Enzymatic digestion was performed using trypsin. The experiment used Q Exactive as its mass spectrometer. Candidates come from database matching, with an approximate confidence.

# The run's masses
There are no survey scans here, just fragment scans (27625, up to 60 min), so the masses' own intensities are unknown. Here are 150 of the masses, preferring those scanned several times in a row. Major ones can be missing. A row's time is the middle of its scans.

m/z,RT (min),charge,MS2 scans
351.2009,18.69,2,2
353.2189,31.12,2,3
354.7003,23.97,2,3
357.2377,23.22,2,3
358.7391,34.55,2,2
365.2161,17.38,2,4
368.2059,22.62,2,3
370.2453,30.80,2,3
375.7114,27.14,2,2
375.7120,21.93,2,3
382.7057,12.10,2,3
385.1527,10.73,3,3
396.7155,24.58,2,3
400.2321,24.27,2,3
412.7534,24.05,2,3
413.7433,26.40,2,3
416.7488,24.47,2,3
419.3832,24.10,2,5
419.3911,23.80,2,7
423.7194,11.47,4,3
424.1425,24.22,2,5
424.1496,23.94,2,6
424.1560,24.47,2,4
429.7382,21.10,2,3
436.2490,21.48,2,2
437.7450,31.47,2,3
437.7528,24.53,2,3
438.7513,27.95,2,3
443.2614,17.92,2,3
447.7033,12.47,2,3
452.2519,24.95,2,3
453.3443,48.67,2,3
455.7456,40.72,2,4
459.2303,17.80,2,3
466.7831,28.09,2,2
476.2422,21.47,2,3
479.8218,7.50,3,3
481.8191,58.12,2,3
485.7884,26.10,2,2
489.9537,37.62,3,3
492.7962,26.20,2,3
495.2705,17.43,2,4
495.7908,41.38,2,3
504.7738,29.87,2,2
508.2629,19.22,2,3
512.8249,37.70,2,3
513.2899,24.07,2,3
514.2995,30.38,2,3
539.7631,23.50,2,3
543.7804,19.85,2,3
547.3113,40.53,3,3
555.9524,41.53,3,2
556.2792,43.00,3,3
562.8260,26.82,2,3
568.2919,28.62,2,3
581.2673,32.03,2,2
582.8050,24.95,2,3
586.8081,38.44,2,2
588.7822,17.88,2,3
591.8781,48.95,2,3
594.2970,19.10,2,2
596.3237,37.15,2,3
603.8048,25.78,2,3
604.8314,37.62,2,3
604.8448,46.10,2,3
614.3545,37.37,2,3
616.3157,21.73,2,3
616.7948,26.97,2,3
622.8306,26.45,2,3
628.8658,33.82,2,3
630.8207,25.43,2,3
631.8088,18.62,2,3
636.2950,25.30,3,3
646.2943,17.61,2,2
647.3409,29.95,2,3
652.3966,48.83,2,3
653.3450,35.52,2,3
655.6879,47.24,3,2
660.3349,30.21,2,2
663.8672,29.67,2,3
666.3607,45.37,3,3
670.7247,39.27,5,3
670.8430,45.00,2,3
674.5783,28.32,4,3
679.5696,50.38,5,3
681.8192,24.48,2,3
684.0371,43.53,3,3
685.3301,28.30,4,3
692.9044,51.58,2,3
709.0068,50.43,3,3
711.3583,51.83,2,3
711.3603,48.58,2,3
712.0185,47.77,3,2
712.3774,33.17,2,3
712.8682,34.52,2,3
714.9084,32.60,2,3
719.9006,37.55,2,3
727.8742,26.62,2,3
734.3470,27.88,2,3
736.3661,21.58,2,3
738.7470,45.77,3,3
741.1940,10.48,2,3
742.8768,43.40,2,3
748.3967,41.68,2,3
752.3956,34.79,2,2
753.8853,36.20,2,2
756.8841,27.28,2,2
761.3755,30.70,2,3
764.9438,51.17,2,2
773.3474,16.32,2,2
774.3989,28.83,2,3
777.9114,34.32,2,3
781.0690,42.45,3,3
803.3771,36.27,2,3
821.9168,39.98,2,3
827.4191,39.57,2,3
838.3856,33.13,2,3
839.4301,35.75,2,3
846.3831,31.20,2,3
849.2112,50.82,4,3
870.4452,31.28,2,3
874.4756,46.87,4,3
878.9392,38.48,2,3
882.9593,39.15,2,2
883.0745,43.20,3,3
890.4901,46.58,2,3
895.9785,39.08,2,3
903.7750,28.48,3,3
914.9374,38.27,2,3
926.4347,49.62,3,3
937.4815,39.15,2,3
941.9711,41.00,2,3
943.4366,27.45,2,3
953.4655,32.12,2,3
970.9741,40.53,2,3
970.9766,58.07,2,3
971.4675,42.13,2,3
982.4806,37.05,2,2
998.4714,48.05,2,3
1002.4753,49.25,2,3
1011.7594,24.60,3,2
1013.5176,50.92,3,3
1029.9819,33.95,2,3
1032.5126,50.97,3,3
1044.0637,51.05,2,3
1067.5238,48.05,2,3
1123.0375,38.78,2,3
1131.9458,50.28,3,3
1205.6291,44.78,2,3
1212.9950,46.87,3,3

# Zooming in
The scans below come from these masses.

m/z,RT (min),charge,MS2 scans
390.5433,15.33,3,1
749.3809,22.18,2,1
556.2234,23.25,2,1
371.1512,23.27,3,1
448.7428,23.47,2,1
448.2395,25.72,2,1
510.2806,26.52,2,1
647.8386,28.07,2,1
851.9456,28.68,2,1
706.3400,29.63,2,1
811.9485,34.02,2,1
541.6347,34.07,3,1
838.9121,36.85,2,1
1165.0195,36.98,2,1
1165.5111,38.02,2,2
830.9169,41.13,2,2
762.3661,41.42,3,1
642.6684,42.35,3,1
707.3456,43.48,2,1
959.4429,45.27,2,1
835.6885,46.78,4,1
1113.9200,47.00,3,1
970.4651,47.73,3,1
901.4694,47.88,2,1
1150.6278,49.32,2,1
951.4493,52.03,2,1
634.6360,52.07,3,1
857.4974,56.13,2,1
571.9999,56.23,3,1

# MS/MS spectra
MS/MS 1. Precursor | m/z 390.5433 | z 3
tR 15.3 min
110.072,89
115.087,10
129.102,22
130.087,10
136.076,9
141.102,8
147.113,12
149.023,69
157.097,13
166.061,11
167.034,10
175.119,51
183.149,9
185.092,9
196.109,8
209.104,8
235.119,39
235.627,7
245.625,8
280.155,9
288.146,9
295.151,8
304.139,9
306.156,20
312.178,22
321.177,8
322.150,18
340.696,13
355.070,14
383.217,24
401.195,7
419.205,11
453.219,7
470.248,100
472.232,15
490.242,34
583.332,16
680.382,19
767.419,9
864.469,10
Best candidate: APHPSPLSAHR (confident, 99%)
Peak identities:
m/z 110.072: Imm-H
m/z 141.102: a2
m/z 157.097: int PS-CO
m/z 175.119: y1
m/z 185.092: int PS
m/z 209.104: int AH
m/z 235.119: int PH
m/z 235.627: y4++
m/z 245.625: b5++
m/z 288.146: b3-H2O
m/z 295.151: y2-NH3
m/z 304.139: int HPS-H2O
m/z 306.156: b3
m/z 312.178: y2
m/z 322.150: int HPS
m/z 340.696: y6++
m/z 383.217: y3
m/z 419.205: int PHPS
m/z 453.219: y4-NH3
m/z 470.248: y4
m/z 472.232: b5-H2O
m/z 490.242: b5
m/z 583.332: y5
m/z 680.382: y6
m/z 767.419: y7
m/z 864.469: y8

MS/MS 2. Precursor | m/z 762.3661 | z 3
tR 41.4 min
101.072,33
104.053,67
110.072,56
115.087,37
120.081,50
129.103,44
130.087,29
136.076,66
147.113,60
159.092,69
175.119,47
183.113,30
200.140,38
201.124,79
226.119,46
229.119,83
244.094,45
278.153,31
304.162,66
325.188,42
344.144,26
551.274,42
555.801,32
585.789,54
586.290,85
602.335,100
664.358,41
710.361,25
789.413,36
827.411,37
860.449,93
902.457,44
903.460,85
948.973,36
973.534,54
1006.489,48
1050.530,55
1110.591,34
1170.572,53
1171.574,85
Best candidate: AAMDSGVATRPIEDFDAYVEK (probable, 90%)
Peak identities:
m/z 104.053: Imm-M
m/z 115.087: a2
m/z 120.081: Imm-F
m/z 129.103: y1-H2O
m/z 130.087: y1-NH3
m/z 136.076: Imm-Y
m/z 147.113: y1
m/z 827.411: y14++
m/z 948.973: y17++
m/z 1006.489: y18++

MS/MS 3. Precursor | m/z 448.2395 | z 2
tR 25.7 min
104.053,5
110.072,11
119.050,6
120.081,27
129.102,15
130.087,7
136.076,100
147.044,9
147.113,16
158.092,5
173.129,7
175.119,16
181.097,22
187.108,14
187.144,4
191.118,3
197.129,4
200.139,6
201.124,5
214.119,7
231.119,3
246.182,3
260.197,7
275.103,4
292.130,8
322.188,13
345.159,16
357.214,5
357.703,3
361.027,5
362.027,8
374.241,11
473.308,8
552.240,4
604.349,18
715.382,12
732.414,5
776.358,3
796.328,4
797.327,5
Best candidate: YQMVNIK (confident, 99%)
Peak identities:
m/z 104.053: Imm-M
m/z 129.102: y1-H2O
m/z 130.087: y1-NH3
m/z 136.076: Imm-Y
m/z 147.113: y1
m/z 214.119: int VN
m/z 260.197: y2
m/z 275.103: b2-NH3
m/z 292.130: b2
m/z 345.159: int MVN
m/z 357.214: y3-NH3
m/z 374.241: y3
m/z 473.308: y4
m/z 604.349: y5
m/z 715.382: y6-NH3
m/z 732.414: y6

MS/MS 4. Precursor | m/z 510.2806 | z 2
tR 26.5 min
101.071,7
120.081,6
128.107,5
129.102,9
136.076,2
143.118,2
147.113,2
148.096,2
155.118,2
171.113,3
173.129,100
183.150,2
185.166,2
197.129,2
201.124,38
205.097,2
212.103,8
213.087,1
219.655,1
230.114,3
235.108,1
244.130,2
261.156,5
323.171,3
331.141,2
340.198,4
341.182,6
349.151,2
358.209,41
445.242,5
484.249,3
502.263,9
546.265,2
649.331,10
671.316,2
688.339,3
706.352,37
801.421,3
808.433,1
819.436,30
Best candidate: TVIGFGSPNK (confident, 99%)
Peak identities:
m/z 120.081: Imm-F
m/z 129.102: y1-H2O
m/z 143.118: int IG-CO
m/z 147.113: y1
m/z 171.113: int IG
m/z 173.129: a2
m/z 201.124: b2
m/z 205.097: int GF
m/z 212.103: int PN
m/z 244.130: y2-NH3
m/z 261.156: y2
m/z 340.198: y3-H2O
m/z 341.182: y3-NH3
m/z 349.151: int GFGS
m/z 358.209: y3
m/z 445.242: y4
m/z 484.249: y5-H2O
m/z 502.263: y5
m/z 649.331: y6
m/z 688.339: y7-H2O
m/z 706.352: y7
m/z 801.421: y8-H2O
m/z 819.436: y8

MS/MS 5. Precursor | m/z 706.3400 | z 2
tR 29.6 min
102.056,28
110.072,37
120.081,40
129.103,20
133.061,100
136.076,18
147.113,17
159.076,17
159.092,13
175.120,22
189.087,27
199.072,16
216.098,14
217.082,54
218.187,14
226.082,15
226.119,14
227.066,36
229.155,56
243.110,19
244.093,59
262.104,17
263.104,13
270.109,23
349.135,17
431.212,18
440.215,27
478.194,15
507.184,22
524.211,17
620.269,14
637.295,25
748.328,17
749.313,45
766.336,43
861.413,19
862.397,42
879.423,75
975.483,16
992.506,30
Best candidate: QEEHIELIASEN (confident, 99%)
Peak identities:
m/z 102.056: Imm-E
m/z 110.072: Imm-H
m/z 133.061: y1
m/z 159.076: int AS
m/z 189.087: int SE-CO
m/z 199.072: int SE-H2O
m/z 217.082: int SE
m/z 244.093: y2-H2O
m/z 262.104: y2
m/z 349.135: y3
m/z 431.212: b7-H2O++
m/z 440.215: b7++
m/z 507.184: b4-NH3
m/z 524.211: b4
m/z 620.269: b5-NH3
m/z 637.295: b5
m/z 748.328: b6-H2O
m/z 749.313: b6-NH3
m/z 766.336: b6
m/z 861.413: b7-H2O
m/z 862.397: b7-NH3
m/z 879.423: b7
m/z 975.483: b8-NH3
m/z 992.506: b8

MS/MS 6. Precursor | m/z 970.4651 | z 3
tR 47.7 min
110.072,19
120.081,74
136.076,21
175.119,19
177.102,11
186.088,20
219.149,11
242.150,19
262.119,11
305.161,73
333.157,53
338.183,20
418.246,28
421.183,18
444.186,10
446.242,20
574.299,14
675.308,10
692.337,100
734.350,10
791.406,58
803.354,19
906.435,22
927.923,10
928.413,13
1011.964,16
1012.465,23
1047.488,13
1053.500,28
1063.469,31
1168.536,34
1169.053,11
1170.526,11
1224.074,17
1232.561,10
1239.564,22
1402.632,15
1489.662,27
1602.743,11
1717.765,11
Best candidate: AGGFIQIEAPAHDISYADFDVPQEYR (confident, 99%)
Peak identities:
m/z 110.072: Imm-H
m/z 120.081: Imm-F
m/z 136.076: Imm-Y
m/z 175.119: y1
m/z 186.088: b3
m/z 242.150: int IQ
m/z 262.119: int GGF
m/z 305.161: a4
m/z 333.157: b4
m/z 338.183: y2
m/z 418.246: a5
m/z 421.183: int PAHD
m/z 446.242: b5
m/z 574.299: b6
m/z 675.308: y5-NH3
m/z 692.337: y5
m/z 791.406: y6
m/z 906.435: y7
m/z 927.923: y15++
m/z 1011.964: y17++
m/z 1012.465: y17++ iso1
m/z 1047.488: y18++
m/z 1053.500: y8
m/z 1168.536: y9
m/z 1224.074: y21-NH3++
m/z 1239.564: y10
m/z 1402.632: y11
m/z 1489.662: y12
m/z 1602.743: y13
m/z 1717.765: y14

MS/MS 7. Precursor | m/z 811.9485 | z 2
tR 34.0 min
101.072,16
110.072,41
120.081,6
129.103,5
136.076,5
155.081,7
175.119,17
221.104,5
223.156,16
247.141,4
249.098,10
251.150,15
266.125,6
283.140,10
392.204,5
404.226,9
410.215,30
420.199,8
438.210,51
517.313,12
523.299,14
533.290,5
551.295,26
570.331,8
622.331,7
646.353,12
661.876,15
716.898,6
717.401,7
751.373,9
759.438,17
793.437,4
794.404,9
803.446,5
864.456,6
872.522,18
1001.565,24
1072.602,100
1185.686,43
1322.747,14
Best candidate: ATQHIAEIIEITQR (confident, 99%)
Peak identities:
m/z 101.072: Imm-Q
m/z 110.072: Imm-H
m/z 155.081: b2-H2O
m/z 175.119: y1
m/z 223.156: int HI-CO
m/z 251.150: int HI
m/z 266.125: int QH
m/z 283.140: b3-H2O
m/z 404.226: y3
m/z 410.215: a4
m/z 420.199: b4-H2O
m/z 438.210: b4
m/z 517.313: y4
m/z 523.299: a5
m/z 551.295: b5
m/z 622.331: b6
m/z 646.353: y5
m/z 661.876: y11++
m/z 716.898: y12-H2O++
m/z 717.401: y12-H2O++ iso1
m/z 751.373: b7
m/z 759.438: y6
m/z 864.456: b8
m/z 872.522: y7
m/z 1001.565: y8
m/z 1072.602: y9
m/z 1185.686: y10
m/z 1322.747: y11

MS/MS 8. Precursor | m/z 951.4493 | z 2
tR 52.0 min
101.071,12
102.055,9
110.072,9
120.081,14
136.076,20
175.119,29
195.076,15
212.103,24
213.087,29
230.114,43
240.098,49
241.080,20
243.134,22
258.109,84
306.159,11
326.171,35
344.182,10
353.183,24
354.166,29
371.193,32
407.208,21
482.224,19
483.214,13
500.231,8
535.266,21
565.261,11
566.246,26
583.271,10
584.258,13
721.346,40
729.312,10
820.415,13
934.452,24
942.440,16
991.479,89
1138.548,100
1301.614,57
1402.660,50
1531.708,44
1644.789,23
Best candidate: QEIETYFGNVWQTMR (confident, 99%)
Peak identities:
m/z 101.071: a1
m/z 102.055: Imm-E
m/z 120.081: Imm-F
m/z 136.076: Imm-Y
m/z 175.119: y1
m/z 230.114: a2
m/z 240.098: b2-H2O
m/z 241.080: b2-NH3
m/z 243.134: int EI
m/z 258.109: b2
m/z 306.159: y2
m/z 326.171: int IET-H2O
m/z 344.182: int IET
m/z 353.183: b3-H2O
m/z 354.166: b3-NH3
m/z 371.193: b3
m/z 407.208: y3
m/z 482.224: b4-H2O
m/z 483.214: b4-NH3
m/z 500.231: b4
m/z 535.266: y4
m/z 583.271: b5-H2O
m/z 584.258: b5-NH3
m/z 721.346: y5
m/z 820.415: y6
m/z 934.452: y7
m/z 942.440: prec-H2O++
m/z 991.479: y8
m/z 1138.548: y9
m/z 1301.614: y10
m/z 1402.660: y11
m/z 1531.708: y12
m/z 1644.789: y13

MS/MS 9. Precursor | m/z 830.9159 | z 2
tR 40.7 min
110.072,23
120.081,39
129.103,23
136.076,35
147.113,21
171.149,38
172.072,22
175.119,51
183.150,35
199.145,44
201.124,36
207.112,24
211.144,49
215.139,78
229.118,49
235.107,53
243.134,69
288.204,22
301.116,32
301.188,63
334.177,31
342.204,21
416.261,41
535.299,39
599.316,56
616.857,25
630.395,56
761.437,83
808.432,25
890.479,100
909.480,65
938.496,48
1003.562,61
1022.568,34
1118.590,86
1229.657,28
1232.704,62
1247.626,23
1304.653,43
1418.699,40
Best candidate: LENGEDLEMTIQLR (confident, 99%)
Peak identities:
m/z 172.072: int NG
m/z 175.119: y1
m/z 215.139: a2
m/z 243.134: b2
m/z 288.204: y2
m/z 301.116: int ENG
m/z 416.261: y3
m/z 630.395: y5
m/z 761.437: y6
m/z 890.479: y7
m/z 1003.562: y8
m/z 1118.590: y9
m/z 1247.626: y10
m/z 1304.653: y11
m/z 1418.699: y12
Probably co-isolated: LDLSPLLTTATPHPGK, 2+, precursor 830.96. Ions: y1 147.113, b2 229.118, y3 301.188, b3 342.204, y5 535.299, y8 808.432, y9 909.480, y10 1022.568, y12 1232.704

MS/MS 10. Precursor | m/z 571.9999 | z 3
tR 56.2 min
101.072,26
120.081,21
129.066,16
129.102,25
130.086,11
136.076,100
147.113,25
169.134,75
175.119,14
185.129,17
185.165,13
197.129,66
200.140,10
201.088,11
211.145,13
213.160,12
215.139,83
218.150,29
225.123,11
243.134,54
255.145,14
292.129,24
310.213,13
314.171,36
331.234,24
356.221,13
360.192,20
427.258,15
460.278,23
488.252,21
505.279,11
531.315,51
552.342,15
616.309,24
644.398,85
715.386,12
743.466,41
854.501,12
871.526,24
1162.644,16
Best candidate: EILPVYQQVLAELAK (confident, 99%)
Peak identities:
m/z 101.072: Imm-Q
m/z 129.102: y1-H2O
m/z 130.086: y1-NH3
m/z 136.076: Imm-Y
m/z 147.113: y1
m/z 169.134: int PV-CO
m/z 185.129: int LA
m/z 185.165: int VL-CO
m/z 197.129: int PV
m/z 200.140: y2-H2O
m/z 201.088: int AE
m/z 211.145: int LP
m/z 213.160: int VL
m/z 215.139: a2
m/z 218.150: y2
m/z 225.123: b2-H2O
m/z 243.134: b2
m/z 292.129: int YQ
m/z 310.213: int LPV
m/z 314.171: int LAE
m/z 331.234: y3
m/z 356.221: b3
m/z 360.192: int PVY
m/z 427.258: y8-H2O++
m/z 460.278: y4
m/z 488.252: int PVYQ
m/z 531.315: y5
m/z 552.342: b5
m/z 616.309: int PVYQQ
m/z 644.398: y6
m/z 743.466: y7
m/z 854.501: y8-NH3
m/z 871.526: y8
m/z 1162.644: y10

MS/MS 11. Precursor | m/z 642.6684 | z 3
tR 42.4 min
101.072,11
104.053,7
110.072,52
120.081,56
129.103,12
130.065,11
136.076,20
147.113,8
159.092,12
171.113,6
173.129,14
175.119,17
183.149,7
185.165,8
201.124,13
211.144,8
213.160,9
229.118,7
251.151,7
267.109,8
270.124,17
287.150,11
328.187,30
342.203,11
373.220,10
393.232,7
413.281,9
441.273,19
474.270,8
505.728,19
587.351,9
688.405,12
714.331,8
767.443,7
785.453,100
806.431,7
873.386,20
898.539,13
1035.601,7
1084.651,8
Best candidate: QWFNSVEHLPTLTPTR (confident, 99%)
Peak identities:
m/z 101.072: a1
m/z 110.072: Imm-H
m/z 120.081: Imm-F
m/z 159.092: Imm-W
m/z 175.119: y1
m/z 183.149: int LP-CO
m/z 201.124: int VE-CO
m/z 211.144: int LP
m/z 229.118: int VE
m/z 251.151: int HL
m/z 267.109: int EH
m/z 287.150: a2
m/z 373.220: y3
m/z 393.232: y7++
m/z 474.270: y4
m/z 505.728: b8-H2O++
m/z 587.351: y5
m/z 688.405: y6
m/z 767.443: y7-H2O
m/z 785.453: y7
m/z 806.431: y14++
m/z 873.386: b7-H2O
m/z 898.539: y8
m/z 1035.601: y9

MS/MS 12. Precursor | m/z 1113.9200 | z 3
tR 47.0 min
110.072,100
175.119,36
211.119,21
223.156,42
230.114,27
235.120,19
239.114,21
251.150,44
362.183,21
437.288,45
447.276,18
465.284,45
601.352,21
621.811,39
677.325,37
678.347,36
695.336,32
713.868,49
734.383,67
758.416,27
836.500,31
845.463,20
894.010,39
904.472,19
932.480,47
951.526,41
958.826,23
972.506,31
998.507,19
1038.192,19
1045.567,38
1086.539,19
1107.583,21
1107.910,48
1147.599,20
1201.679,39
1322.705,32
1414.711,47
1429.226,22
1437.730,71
Best candidate: HIEDSIPHIAELALGGTAVGTGLNTHPEYAVR via the M+1 peak (probable, 90%)
Peak identities:
m/z 110.072: Imm-H
m/z 175.119: y1
m/z 211.119: int TH-CO
m/z 223.156: a2
m/z 230.114: int GTA
m/z 235.120: int PH
m/z 239.114: int TH
m/z 251.150: b2
m/z 362.183: b3-H2O
m/z 621.811: b11++
m/z 677.325: b6-H2O
m/z 678.347: b12++
m/z 695.336: b6
m/z 713.868: b13++
m/z 734.383: y6
m/z 904.472: b18-H2O++
m/z 972.506: y8
m/z 1086.539: y9
m/z 1107.583: prec-H2O+++
m/z 1107.910: prec-NH3+++
m/z 1322.705: y26++
m/z 1414.711: y13

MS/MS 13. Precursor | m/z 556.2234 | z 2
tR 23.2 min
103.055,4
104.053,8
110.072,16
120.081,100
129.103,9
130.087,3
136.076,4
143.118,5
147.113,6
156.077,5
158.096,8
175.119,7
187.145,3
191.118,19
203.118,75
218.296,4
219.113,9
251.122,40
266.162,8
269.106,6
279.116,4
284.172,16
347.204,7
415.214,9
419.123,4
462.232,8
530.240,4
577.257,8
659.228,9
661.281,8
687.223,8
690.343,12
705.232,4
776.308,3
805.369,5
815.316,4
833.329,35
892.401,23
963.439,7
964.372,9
Best candidate: FMGDMDMHK (confident, 99%)
Peak identities:
m/z 104.053: Imm-M
m/z 110.072: Imm-H
m/z 120.081: Imm-F
m/z 129.103: y1-H2O
m/z 130.087: y1-NH3
m/z 147.113: y1
m/z 251.122: a2
m/z 266.162: y2-H2O
m/z 269.106: int MH
m/z 279.116: b2
m/z 284.172: y2
m/z 415.214: y3
m/z 419.123: int GDMD
m/z 530.240: y4
m/z 661.281: y5
m/z 776.308: y6
m/z 815.316: y7-H2O
m/z 833.329: y7
m/z 964.372: y8

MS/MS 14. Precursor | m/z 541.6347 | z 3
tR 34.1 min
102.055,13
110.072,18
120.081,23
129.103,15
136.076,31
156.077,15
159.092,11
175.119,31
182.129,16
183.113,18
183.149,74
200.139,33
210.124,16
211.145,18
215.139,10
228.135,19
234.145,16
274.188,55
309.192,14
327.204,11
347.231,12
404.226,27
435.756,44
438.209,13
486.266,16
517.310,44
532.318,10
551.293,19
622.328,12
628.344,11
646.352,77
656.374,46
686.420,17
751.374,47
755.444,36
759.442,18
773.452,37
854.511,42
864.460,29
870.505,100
Same neutral mass as scan 7, at another charge and at about the same time. Recurring here: scan 7's b6, b7, b8, y1, y3, y4, y5 and y6.
Best candidate: ATQHIAEIIEITQR (confident, 99%)
Peak identities:
m/z 102.055: Imm-E
m/z 110.072: Imm-H
m/z 175.119: y1
m/z 404.226: y3
m/z 438.209: b4
m/z 517.310: y4
m/z 551.293: b5
m/z 622.328: b6
m/z 628.344: y5-H2O
m/z 646.352: y5
m/z 751.374: b7
m/z 759.442: y6
m/z 854.511: y7-H2O
m/z 864.460: b8
Probably co-isolated: QVVVGLPDVR, 2+, precursor 541.32. Ions: b2 228.135, y2 274.188, b3 327.204, y4 486.266, y6 656.374, y7 755.444

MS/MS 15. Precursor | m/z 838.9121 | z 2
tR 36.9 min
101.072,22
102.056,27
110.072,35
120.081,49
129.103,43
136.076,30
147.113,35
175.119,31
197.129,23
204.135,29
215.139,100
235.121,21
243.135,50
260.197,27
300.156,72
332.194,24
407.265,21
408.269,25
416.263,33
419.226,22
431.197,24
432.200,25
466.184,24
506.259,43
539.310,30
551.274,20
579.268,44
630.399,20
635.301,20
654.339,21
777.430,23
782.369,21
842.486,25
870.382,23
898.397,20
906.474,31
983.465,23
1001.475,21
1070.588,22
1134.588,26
Relative to scan 9, the neutral mass is about 15.99 Da heavier. Recurring here: scan 9's b2, y1, y3 and y5. Shifted by that mass: that scan's y6 to 777.430, y7 to 906.474, y9 to 1134.588.
Best candidate: LENGEDLEM[+15.9949]TIQLR (confident, 99%)
Peak identities:
m/z 101.072: Imm-Q
m/z 102.056: Imm-E
m/z 175.119: y1
m/z 215.139: a2
m/z 243.135: b2
m/z 416.263: y3
m/z 630.399: y5
m/z 777.430: y6
m/z 782.369: y13++
m/z 906.474: y7
m/z 1070.588: y9-CH4SO
m/z 1134.588: y9
Probably co-isolated: EIETYHNLLEGGQEDFESSGAGK, 3+, precursor 837.38. Ions: y1 147.113, y2 204.135, y4 332.194, y5 419.226, y6 506.259, y7 635.301

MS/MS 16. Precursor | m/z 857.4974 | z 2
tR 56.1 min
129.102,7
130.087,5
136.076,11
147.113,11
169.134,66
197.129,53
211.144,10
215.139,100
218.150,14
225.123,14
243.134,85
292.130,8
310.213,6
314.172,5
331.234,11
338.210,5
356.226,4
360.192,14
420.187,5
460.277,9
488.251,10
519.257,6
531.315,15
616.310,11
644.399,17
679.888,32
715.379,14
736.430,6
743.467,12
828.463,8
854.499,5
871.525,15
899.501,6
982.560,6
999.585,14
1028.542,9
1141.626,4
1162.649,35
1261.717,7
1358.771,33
Same neutral mass as scan 10, in a different charge state and at about the same time. Shared peaks include scan 10's y2, y3, y4, y5, y6, y7, y8 and y10.
Best candidate: EILPVYQQVLAELAK (confident, 99%)
Peak identities:
m/z 129.102: y1-H2O
m/z 130.087: y1-NH3
m/z 136.076: Imm-Y
m/z 147.113: y1
m/z 169.134: int PV-CO
m/z 197.129: int PV
m/z 211.144: int LP
m/z 215.139: a2
m/z 218.150: y2
m/z 225.123: b2-H2O
m/z 243.134: b2
m/z 292.130: int YQ
m/z 310.213: int LPV
m/z 314.172: int LAE
m/z 331.234: y3
m/z 338.210: b3-H2O
m/z 360.192: int PVY
m/z 420.187: int YQQ
m/z 460.277: y4
m/z 488.251: int PVYQ
m/z 519.257: int VYQQ
m/z 531.315: y5
m/z 616.310: int PVYQQ
m/z 644.399: y6
m/z 679.888: y12++
m/z 715.379: int PVYQQV
m/z 736.430: y13++
m/z 743.467: y7
m/z 854.499: y8-NH3
m/z 871.525: y8
m/z 982.560: y9-NH3
m/z 999.585: y9
m/z 1162.649: y10
m/z 1261.717: y11
m/z 1358.771: y12

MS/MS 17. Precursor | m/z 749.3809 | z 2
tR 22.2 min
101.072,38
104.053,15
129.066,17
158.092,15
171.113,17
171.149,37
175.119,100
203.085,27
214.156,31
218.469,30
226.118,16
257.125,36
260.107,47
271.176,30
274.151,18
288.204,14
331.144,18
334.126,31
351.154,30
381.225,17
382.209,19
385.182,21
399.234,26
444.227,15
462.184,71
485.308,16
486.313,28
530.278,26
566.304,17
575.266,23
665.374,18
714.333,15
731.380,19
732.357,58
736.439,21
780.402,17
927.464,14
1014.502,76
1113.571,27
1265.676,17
Best candidate: AGQQVSFDVHQGPK (confident, 99%)
Peak identities:
m/z 101.072: a2
m/z 129.066: b2
m/z 257.125: b3
m/z 385.182: b4
m/z 566.304: y5
m/z 665.374: y6
m/z 780.402: y7
m/z 927.464: y8
m/z 1014.502: y9
m/z 1113.571: y10

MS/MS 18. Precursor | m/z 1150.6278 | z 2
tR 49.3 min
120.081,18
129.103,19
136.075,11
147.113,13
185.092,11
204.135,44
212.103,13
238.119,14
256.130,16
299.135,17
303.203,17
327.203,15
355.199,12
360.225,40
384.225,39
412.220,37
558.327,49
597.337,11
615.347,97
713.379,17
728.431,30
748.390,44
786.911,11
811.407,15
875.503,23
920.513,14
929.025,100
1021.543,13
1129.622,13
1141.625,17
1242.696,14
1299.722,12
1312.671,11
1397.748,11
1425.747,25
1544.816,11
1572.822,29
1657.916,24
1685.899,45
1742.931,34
Best candidate: AGLSDPNRPIGSFLFLGPTGVGK (confident, 99%)
Peak identities:
m/z 120.081: Imm-F
m/z 129.103: y1-H2O
m/z 147.113: y1
m/z 204.135: y2
m/z 212.103: int PN
m/z 238.119: int GPT-H2O
m/z 256.130: int GPT
m/z 303.203: y3
m/z 355.199: int PIGS
m/z 360.225: y4
m/z 412.220: int PTGVG
m/z 558.327: y6
m/z 597.337: y7-H2O
m/z 615.347: y7
m/z 713.379: b14++
m/z 728.431: y8
m/z 786.911: b15++
m/z 811.407: b8
m/z 875.503: y9
m/z 920.513: y18-NH3++
m/z 929.025: y18++
m/z 1021.543: b10
m/z 1141.625: prec-H2O++
m/z 1312.671: b13
m/z 1397.748: a14
m/z 1425.747: b14
m/z 1544.816: a15
m/z 1572.822: b15
m/z 1657.916: a16
m/z 1685.899: b16
m/z 1742.931: b17

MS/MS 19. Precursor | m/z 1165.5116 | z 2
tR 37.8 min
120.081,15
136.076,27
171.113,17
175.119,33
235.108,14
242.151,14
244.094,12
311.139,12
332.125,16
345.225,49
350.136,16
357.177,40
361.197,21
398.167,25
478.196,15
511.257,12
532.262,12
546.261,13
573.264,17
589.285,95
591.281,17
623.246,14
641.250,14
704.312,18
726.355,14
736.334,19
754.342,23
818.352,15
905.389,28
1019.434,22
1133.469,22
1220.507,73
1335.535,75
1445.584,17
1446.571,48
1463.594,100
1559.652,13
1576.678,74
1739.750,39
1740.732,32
Best candidate: LGADSFYIQDSNNSNN[+0.9840]GGNWR (confident, 99%)
Peak identities:
m/z 120.081: Imm-F
m/z 136.076: Imm-Y
m/z 171.113: b2
m/z 175.119: y1
m/z 235.108: int SF
m/z 242.151: b3
m/z 244.094: int QD
m/z 311.139: int FY
m/z 332.125: int DSF-H2O
m/z 350.136: int DSF
m/z 357.177: b4
m/z 361.197: y2
m/z 511.257: int SFYI
m/z 532.262: y4
m/z 573.264: b6-H2O
m/z 589.285: y5
m/z 591.281: b6
m/z 704.312: y6
m/z 736.334: b7-H2O
m/z 754.342: b7
m/z 818.352: y7
m/z 905.389: y8
m/z 1019.434: y9
m/z 1133.469: y10
m/z 1220.507: y11
m/z 1335.535: y12
m/z 1445.584: y13-H2O
m/z 1446.571: y13-NH3
m/z 1463.594: y13
m/z 1559.652: y14-NH3
m/z 1576.678: y14
m/z 1739.750: y15

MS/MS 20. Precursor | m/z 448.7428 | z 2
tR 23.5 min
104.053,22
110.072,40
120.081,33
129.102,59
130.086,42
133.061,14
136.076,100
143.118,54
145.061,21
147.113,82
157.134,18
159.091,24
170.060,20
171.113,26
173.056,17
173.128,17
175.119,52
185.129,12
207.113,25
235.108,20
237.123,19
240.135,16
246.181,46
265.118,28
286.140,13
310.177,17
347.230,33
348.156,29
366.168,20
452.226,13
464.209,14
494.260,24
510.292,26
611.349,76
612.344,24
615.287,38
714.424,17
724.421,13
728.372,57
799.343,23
Best candidate: DGLTYTVK (confident, 99%)
Peak identities:
m/z 129.102: y1-H2O
m/z 130.086: y1-NH3
m/z 136.076: Imm-Y
m/z 145.061: a2
m/z 147.113: y1
m/z 173.056: b2
m/z 246.181: y2
m/z 286.140: b3
m/z 347.230: y3
m/z 348.156: int TYT-H2O
m/z 366.168: int TYT
m/z 510.292: y4
m/z 724.421: y6

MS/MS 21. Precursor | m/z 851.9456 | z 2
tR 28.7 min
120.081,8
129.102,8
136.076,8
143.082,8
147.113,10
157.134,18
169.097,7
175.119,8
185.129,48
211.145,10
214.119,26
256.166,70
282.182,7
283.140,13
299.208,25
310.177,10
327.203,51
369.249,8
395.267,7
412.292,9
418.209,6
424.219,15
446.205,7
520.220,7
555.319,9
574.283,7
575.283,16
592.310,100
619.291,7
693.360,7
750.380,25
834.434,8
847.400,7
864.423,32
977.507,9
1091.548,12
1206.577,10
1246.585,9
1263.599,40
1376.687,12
Best candidate: IAAALGDNINGTPANYK (confident, 99%)
Peak identities:
m/z 129.102: y1-H2O
m/z 136.076: Imm-Y
m/z 143.082: int AA
m/z 147.113: y1
m/z 157.134: a2
m/z 169.097: int PA
m/z 185.129: b2
m/z 214.119: int AAA
m/z 256.166: b3
m/z 283.140: int PAN
m/z 299.208: a4
m/z 310.177: y2
m/z 327.203: b4
m/z 424.219: y3
m/z 446.205: int PANY
m/z 575.283: y5-NH3
m/z 592.310: y5
m/z 693.360: y6
m/z 750.380: y7
m/z 847.400: y8-NH3
m/z 864.423: y8
m/z 977.507: y9
m/z 1091.548: y10
m/z 1206.577: y11
m/z 1263.599: y12
m/z 1376.687: y13

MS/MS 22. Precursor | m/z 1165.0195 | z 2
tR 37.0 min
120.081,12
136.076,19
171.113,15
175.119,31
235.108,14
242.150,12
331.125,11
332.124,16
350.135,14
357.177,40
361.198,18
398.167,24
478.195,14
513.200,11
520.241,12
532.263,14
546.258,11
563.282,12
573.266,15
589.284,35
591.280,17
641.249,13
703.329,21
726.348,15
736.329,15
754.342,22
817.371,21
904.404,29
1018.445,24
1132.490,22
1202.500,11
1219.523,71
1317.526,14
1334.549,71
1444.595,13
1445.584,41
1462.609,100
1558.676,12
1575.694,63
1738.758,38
Compared with scan 19, this peptide measures about 0.98 Da lighter. Recurring here: that scan's b3, b4, b6, b7, y1, y2, y4 and y5. Shifted by that mass: scan 19's y6 to 703.329, y7 to 817.371, y8 to 904.404, y9 to 1018.445, y10 to 1132.490.
Best candidate: LGADSFYIQDSNNSNNGGNWR (confident, 99%)
Peak identities:
m/z 120.081: Imm-F
m/z 136.076: Imm-Y
m/z 171.113: b2
m/z 175.119: y1
m/z 235.108: int SF
m/z 242.150: b3
m/z 331.125: int QDS
m/z 332.124: int DSF-H2O
m/z 350.135: int DSF
m/z 357.177: b4
m/z 361.198: y2
m/z 513.200: int DSFY
m/z 520.241: int YIQD
m/z 532.263: y4
m/z 563.282: a6
m/z 573.266: b6-H2O
m/z 589.284: y5
m/z 591.280: b6
m/z 703.329: y6
m/z 726.348: a7
m/z 736.329: b7-H2O
m/z 754.342: b7
m/z 817.371: y7
m/z 904.404: y8
m/z 1018.445: y9
m/z 1132.490: y10
m/z 1202.500: y11-NH3
m/z 1219.523: y11
m/z 1317.526: y12-NH3
m/z 1334.549: y12
m/z 1444.595: y13-H2O
m/z 1445.584: y13-NH3
m/z 1462.609: y13
m/z 1558.676: y14-NH3
m/z 1575.694: y14
m/z 1738.758: y15

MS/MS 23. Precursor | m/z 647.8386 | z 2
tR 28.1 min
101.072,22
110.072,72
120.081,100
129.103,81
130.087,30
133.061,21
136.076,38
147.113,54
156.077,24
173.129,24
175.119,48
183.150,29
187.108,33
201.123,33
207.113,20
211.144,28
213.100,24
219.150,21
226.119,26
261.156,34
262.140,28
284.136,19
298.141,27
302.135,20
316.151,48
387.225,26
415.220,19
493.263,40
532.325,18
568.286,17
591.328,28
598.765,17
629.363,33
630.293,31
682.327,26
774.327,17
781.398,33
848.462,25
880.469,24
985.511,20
Best candidate: LSDVVVNGNLAGH (confident, 99%)
Peak identities:
m/z 110.072: Imm-H
m/z 156.077: y1
m/z 173.129: a2
m/z 201.123: b2
m/z 213.100: y2
m/z 284.136: y3
m/z 298.141: b3-H2O
m/z 302.135: int SDV
m/z 316.151: b3
m/z 387.225: a4
m/z 415.220: b4
m/z 568.286: y6
m/z 682.327: y7
m/z 781.398: y8
m/z 880.469: y9

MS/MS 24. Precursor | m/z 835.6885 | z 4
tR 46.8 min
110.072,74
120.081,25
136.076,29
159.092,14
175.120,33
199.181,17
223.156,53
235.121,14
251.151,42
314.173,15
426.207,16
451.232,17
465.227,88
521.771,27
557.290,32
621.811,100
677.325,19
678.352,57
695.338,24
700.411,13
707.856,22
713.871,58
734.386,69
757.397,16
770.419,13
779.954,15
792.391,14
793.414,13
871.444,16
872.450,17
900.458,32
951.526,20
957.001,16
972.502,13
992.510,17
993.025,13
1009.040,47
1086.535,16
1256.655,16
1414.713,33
Best candidate: HIEDSIPHIAELALGGTAVGTGLNTHPEYAVR via the M+1 peak (confident, 99%)
Peak identities:
m/z 110.072: Imm-H
m/z 136.076: Imm-Y
m/z 175.120: y1
m/z 223.156: a2
m/z 235.121: int PH
m/z 251.151: b2
m/z 314.173: int IAE
m/z 451.232: int HIAE
m/z 465.227: b8++
m/z 521.771: b9++
m/z 557.290: b10++
m/z 621.811: b11++
m/z 677.325: b6-H2O
m/z 678.352: b12++
m/z 695.338: b6
m/z 707.856: y13++
m/z 713.871: b13++
m/z 734.386: y6
m/z 757.397: y14++
m/z 770.419: b14++
m/z 792.391: b7
m/z 871.444: y7
m/z 872.450: y7 iso1
m/z 900.458: y18++
m/z 957.001: y19++
m/z 972.502: y8
m/z 992.510: y20++
m/z 1086.535: y9
m/z 1414.713: y13

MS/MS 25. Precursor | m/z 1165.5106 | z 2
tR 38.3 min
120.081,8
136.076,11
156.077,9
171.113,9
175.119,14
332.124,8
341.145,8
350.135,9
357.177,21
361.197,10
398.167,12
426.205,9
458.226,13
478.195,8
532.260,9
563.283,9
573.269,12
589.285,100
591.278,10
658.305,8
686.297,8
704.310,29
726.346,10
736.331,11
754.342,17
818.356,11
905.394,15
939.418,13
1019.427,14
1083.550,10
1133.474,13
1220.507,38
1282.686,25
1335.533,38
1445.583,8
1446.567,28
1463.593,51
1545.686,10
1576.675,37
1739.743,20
The same precursor as scan 19. The peaks in common include that scan's y8, y9, y10, y11, y12, y13, y14 and y15.
Best candidate: LGADSFYIQDSNNSNN[+0.9840]GGNWR (confident, 99%)
Peak identities:
m/z 120.081: Imm-F
m/z 136.076: Imm-Y
m/z 171.113: b2
m/z 175.119: y1
m/z 332.124: int DSF-H2O
m/z 350.135: int DSF
m/z 357.177: b4
m/z 361.197: y2
m/z 532.260: y4
m/z 563.283: a6
m/z 573.269: b6-H2O
m/z 589.285: y5
m/z 591.278: b6
m/z 704.310: y6
m/z 726.346: a7
m/z 736.331: b7-H2O
m/z 754.342: b7
m/z 818.356: y7
m/z 905.394: y8
m/z 1019.427: y9
m/z 1133.474: y10
m/z 1220.507: y11
m/z 1335.533: y12
m/z 1445.583: y13-H2O
m/z 1446.567: y13-NH3
m/z 1463.593: y13
m/z 1576.675: y14
m/z 1739.743: y15

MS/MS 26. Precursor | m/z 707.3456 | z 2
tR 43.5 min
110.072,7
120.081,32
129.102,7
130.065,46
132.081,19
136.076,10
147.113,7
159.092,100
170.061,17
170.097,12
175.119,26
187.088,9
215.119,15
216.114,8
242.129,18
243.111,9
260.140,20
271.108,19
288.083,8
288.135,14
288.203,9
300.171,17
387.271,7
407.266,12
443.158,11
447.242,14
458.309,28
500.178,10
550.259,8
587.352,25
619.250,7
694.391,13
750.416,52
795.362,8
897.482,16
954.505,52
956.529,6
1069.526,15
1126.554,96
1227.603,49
Best candidate: WTGDGFYEAVIR (confident, 99%)
Peak identities:
m/z 120.081: Imm-F
m/z 136.076: Imm-Y
m/z 159.092: Imm-W
m/z 175.119: y1
m/z 260.140: a2
m/z 288.135: b2
m/z 288.203: y2
m/z 387.271: y3
m/z 458.309: y4
m/z 587.352: y5
m/z 750.416: y6
m/z 897.482: y7
m/z 954.505: y8
m/z 1069.526: y9
m/z 1126.554: y10
m/z 1227.603: y11

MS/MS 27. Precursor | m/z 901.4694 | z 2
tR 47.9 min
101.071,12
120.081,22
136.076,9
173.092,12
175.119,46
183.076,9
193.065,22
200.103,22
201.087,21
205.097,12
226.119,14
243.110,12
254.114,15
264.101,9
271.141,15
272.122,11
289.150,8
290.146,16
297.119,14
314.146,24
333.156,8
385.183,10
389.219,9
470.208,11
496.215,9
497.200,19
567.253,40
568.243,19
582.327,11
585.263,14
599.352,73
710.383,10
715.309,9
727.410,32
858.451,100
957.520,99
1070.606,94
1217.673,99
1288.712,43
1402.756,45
Best candidate: EAAQNAFLVMQPLVDR (confident, 99%)
Peak identities:
m/z 101.071: Imm-Q
m/z 120.081: Imm-F
m/z 173.092: a2
m/z 175.119: y1
m/z 183.076: b2-H2O
m/z 200.103: int AQ
m/z 201.087: b2
m/z 226.119: int QP
m/z 243.110: int QN
m/z 254.114: b3-H2O
m/z 271.141: int AAQ
m/z 272.122: b3
m/z 290.146: y2
m/z 314.146: int AQN
m/z 333.156: int NAF
m/z 385.183: int AAQN
m/z 389.219: y3
m/z 496.215: b5-H2O
m/z 497.200: b5-NH3
m/z 567.253: b6-H2O
m/z 568.243: b6-NH3
m/z 582.327: y5-NH3
m/z 585.263: b6
m/z 599.352: y5
m/z 710.383: y6-NH3
m/z 715.309: b7-NH3
m/z 727.410: y6
m/z 858.451: y7
m/z 957.520: y8
m/z 1070.606: y9
m/z 1217.673: y10
m/z 1288.712: y11
m/z 1402.756: y12

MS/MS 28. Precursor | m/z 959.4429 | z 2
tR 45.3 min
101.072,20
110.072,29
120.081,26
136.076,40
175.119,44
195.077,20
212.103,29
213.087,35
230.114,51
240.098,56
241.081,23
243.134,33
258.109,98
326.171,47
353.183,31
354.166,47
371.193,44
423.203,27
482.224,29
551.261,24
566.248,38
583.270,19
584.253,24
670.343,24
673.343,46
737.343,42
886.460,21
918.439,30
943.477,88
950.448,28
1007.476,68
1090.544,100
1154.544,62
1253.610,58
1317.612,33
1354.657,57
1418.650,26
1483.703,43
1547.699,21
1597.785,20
Compared with scan 8, the neutral mass is about 15.99 Da heavier. The peaks in common include that scan's b2, b3 and y1. Moved by the same mass: scan 8's y3 to 423.203, y4 to 551.261, y5 to 737.343, y7 to 950.448, y8 to 1007.476.
Best candidate: QEIETYFGNVWQTM[+15.9949]R (confident, 99%)
Peak identities:
m/z 101.072: a1
m/z 120.081: Imm-F
m/z 136.076: Imm-Y
m/z 175.119: y1
m/z 230.114: a2
m/z 240.098: b2-H2O
m/z 241.081: b2-NH3
m/z 243.134: int EI
m/z 258.109: b2
m/z 353.183: b3-H2O
m/z 354.166: b3-NH3
m/z 371.193: b3
m/z 423.203: y3
m/z 482.224: b4-H2O
m/z 551.261: y4
m/z 583.270: b5-H2O
m/z 584.253: b5-NH3
m/z 673.343: y5-CH4SO
m/z 737.343: y5
m/z 886.460: y7-CH4SO
m/z 943.477: y8-CH4SO
m/z 950.448: y7
m/z 1007.476: y8
m/z 1090.544: y9-CH4SO
m/z 1154.544: y9
m/z 1253.610: y10-CH4SO
m/z 1317.612: y10
m/z 1354.657: y11-CH4SO
m/z 1418.650: y11
m/z 1483.703: y12-CH4SO
m/z 1547.699: y12

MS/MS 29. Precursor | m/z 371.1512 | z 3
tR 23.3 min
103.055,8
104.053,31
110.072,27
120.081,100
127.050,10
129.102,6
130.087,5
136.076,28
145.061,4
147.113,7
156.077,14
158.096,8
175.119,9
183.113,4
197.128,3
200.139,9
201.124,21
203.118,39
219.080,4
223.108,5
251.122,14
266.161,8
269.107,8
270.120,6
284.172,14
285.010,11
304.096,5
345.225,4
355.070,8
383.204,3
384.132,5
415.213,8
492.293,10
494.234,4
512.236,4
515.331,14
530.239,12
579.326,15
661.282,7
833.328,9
The same neutral mass as scan 13, at another charge and at about the same time. Shared peaks include that scan's y1, y2, y3, y4, y5 and y7.
Best candidate: FMGDMDMHK (confident, 99%)
Peak identities:
m/z 104.053: Imm-M
m/z 110.072: Imm-H
m/z 120.081: Imm-F
m/z 129.102: y1-H2O
m/z 130.087: y1-NH3
m/z 147.113: y1
m/z 251.122: a2
m/z 266.161: y2-H2O
m/z 269.107: int MH
m/z 284.172: y2
m/z 304.096: int MGD
m/z 384.132: int DMH
m/z 415.213: y3
m/z 530.239: y4
m/z 661.282: y5
m/z 833.328: y7

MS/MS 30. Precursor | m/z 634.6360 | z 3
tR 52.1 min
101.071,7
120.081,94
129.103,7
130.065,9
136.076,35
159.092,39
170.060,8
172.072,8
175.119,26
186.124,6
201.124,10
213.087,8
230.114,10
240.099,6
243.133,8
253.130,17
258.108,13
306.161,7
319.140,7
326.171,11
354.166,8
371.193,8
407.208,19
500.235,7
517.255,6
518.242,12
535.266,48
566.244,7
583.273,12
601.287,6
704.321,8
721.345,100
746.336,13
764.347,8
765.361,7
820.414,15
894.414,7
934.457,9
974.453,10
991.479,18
Same neutral mass as scan 8, in a different charge state and at about the same time. The peaks in common include scan 8's y1, y2, y3, y4, y5, y6, y7 and y8.
Best candidate: QEIETYFGNVWQTMR (confident, 99%)
Peak identities:
m/z 101.071: a1
m/z 120.081: Imm-F
m/z 136.076: Imm-Y
m/z 159.092: Imm-W
m/z 172.072: int GN
m/z 175.119: y1
m/z 230.114: a2
m/z 240.099: b2-H2O
m/z 243.133: int EI
m/z 258.108: b2
m/z 306.161: y2
m/z 319.140: int FGN
m/z 354.166: b3-NH3
m/z 371.193: b3
m/z 407.208: y3
m/z 500.235: b4
m/z 517.255: y4-H2O
m/z 518.242: y4-NH3
m/z 535.266: y4
m/z 583.273: b5-H2O
m/z 601.287: b5
m/z 704.321: y5-NH3
m/z 721.345: y5
m/z 746.336: b6-H2O
m/z 764.347: b6
m/z 820.414: y6
m/z 934.457: y7
m/z 974.453: y8-NH3
m/z 991.479: y8

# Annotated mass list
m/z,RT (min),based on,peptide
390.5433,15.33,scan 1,APHPSPLSAHR
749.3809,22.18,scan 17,AGQQVSFDVHQGPK
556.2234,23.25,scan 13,FMGDMDMHK
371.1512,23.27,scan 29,FMGDMDMHK
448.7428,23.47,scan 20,DGLTYTVK
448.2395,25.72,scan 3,YQMVNIK
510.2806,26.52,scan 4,TVIGFGSPNK
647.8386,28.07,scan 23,LSDVVVNGNLAGH
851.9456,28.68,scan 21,IAAALGDNINGTPANYK
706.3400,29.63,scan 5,QEEHIELIASEN
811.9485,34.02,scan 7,ATQHIAEIIEITQR
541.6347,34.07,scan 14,ATQHIAEIIEITQR
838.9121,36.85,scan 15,LENGEDLEM[+15.9949]TIQLR
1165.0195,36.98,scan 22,LGADSFYIQDSNNSNNGGNWR
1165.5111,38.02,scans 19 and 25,LGADSFYIQDSNNSNN[+0.9840]GGNWR
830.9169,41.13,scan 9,LENGEDLEMTIQLR
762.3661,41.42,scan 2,AAMDSGVATRPIEDFDAYVEK
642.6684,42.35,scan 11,QWFNSVEHLPTLTPTR
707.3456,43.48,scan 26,WTGDGFYEAVIR
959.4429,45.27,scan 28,QEIETYFGNVWQTM[+15.9949]R
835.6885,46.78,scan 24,HIEDSIPHIAELALGGTAVGTGLNTHPEYAVR via the M+1 peak
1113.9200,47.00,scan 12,HIEDSIPHIAELALGGTAVGTGLNTHPEYAVR via the M+1 peak
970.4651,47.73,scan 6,AGGFIQIEAPAHDISYADFDVPQEYR
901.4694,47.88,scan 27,EAAQNAFLVMQPLVDR
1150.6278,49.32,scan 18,AGLSDPNRPIGSFLFLGPTGVGK
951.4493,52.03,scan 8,QEIETYFGNVWQTMR
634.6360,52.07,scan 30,QEIETYFGNVWQTMR
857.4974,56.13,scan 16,EILPVYQQVLAELAK
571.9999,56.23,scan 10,EILPVYQQVLAELAK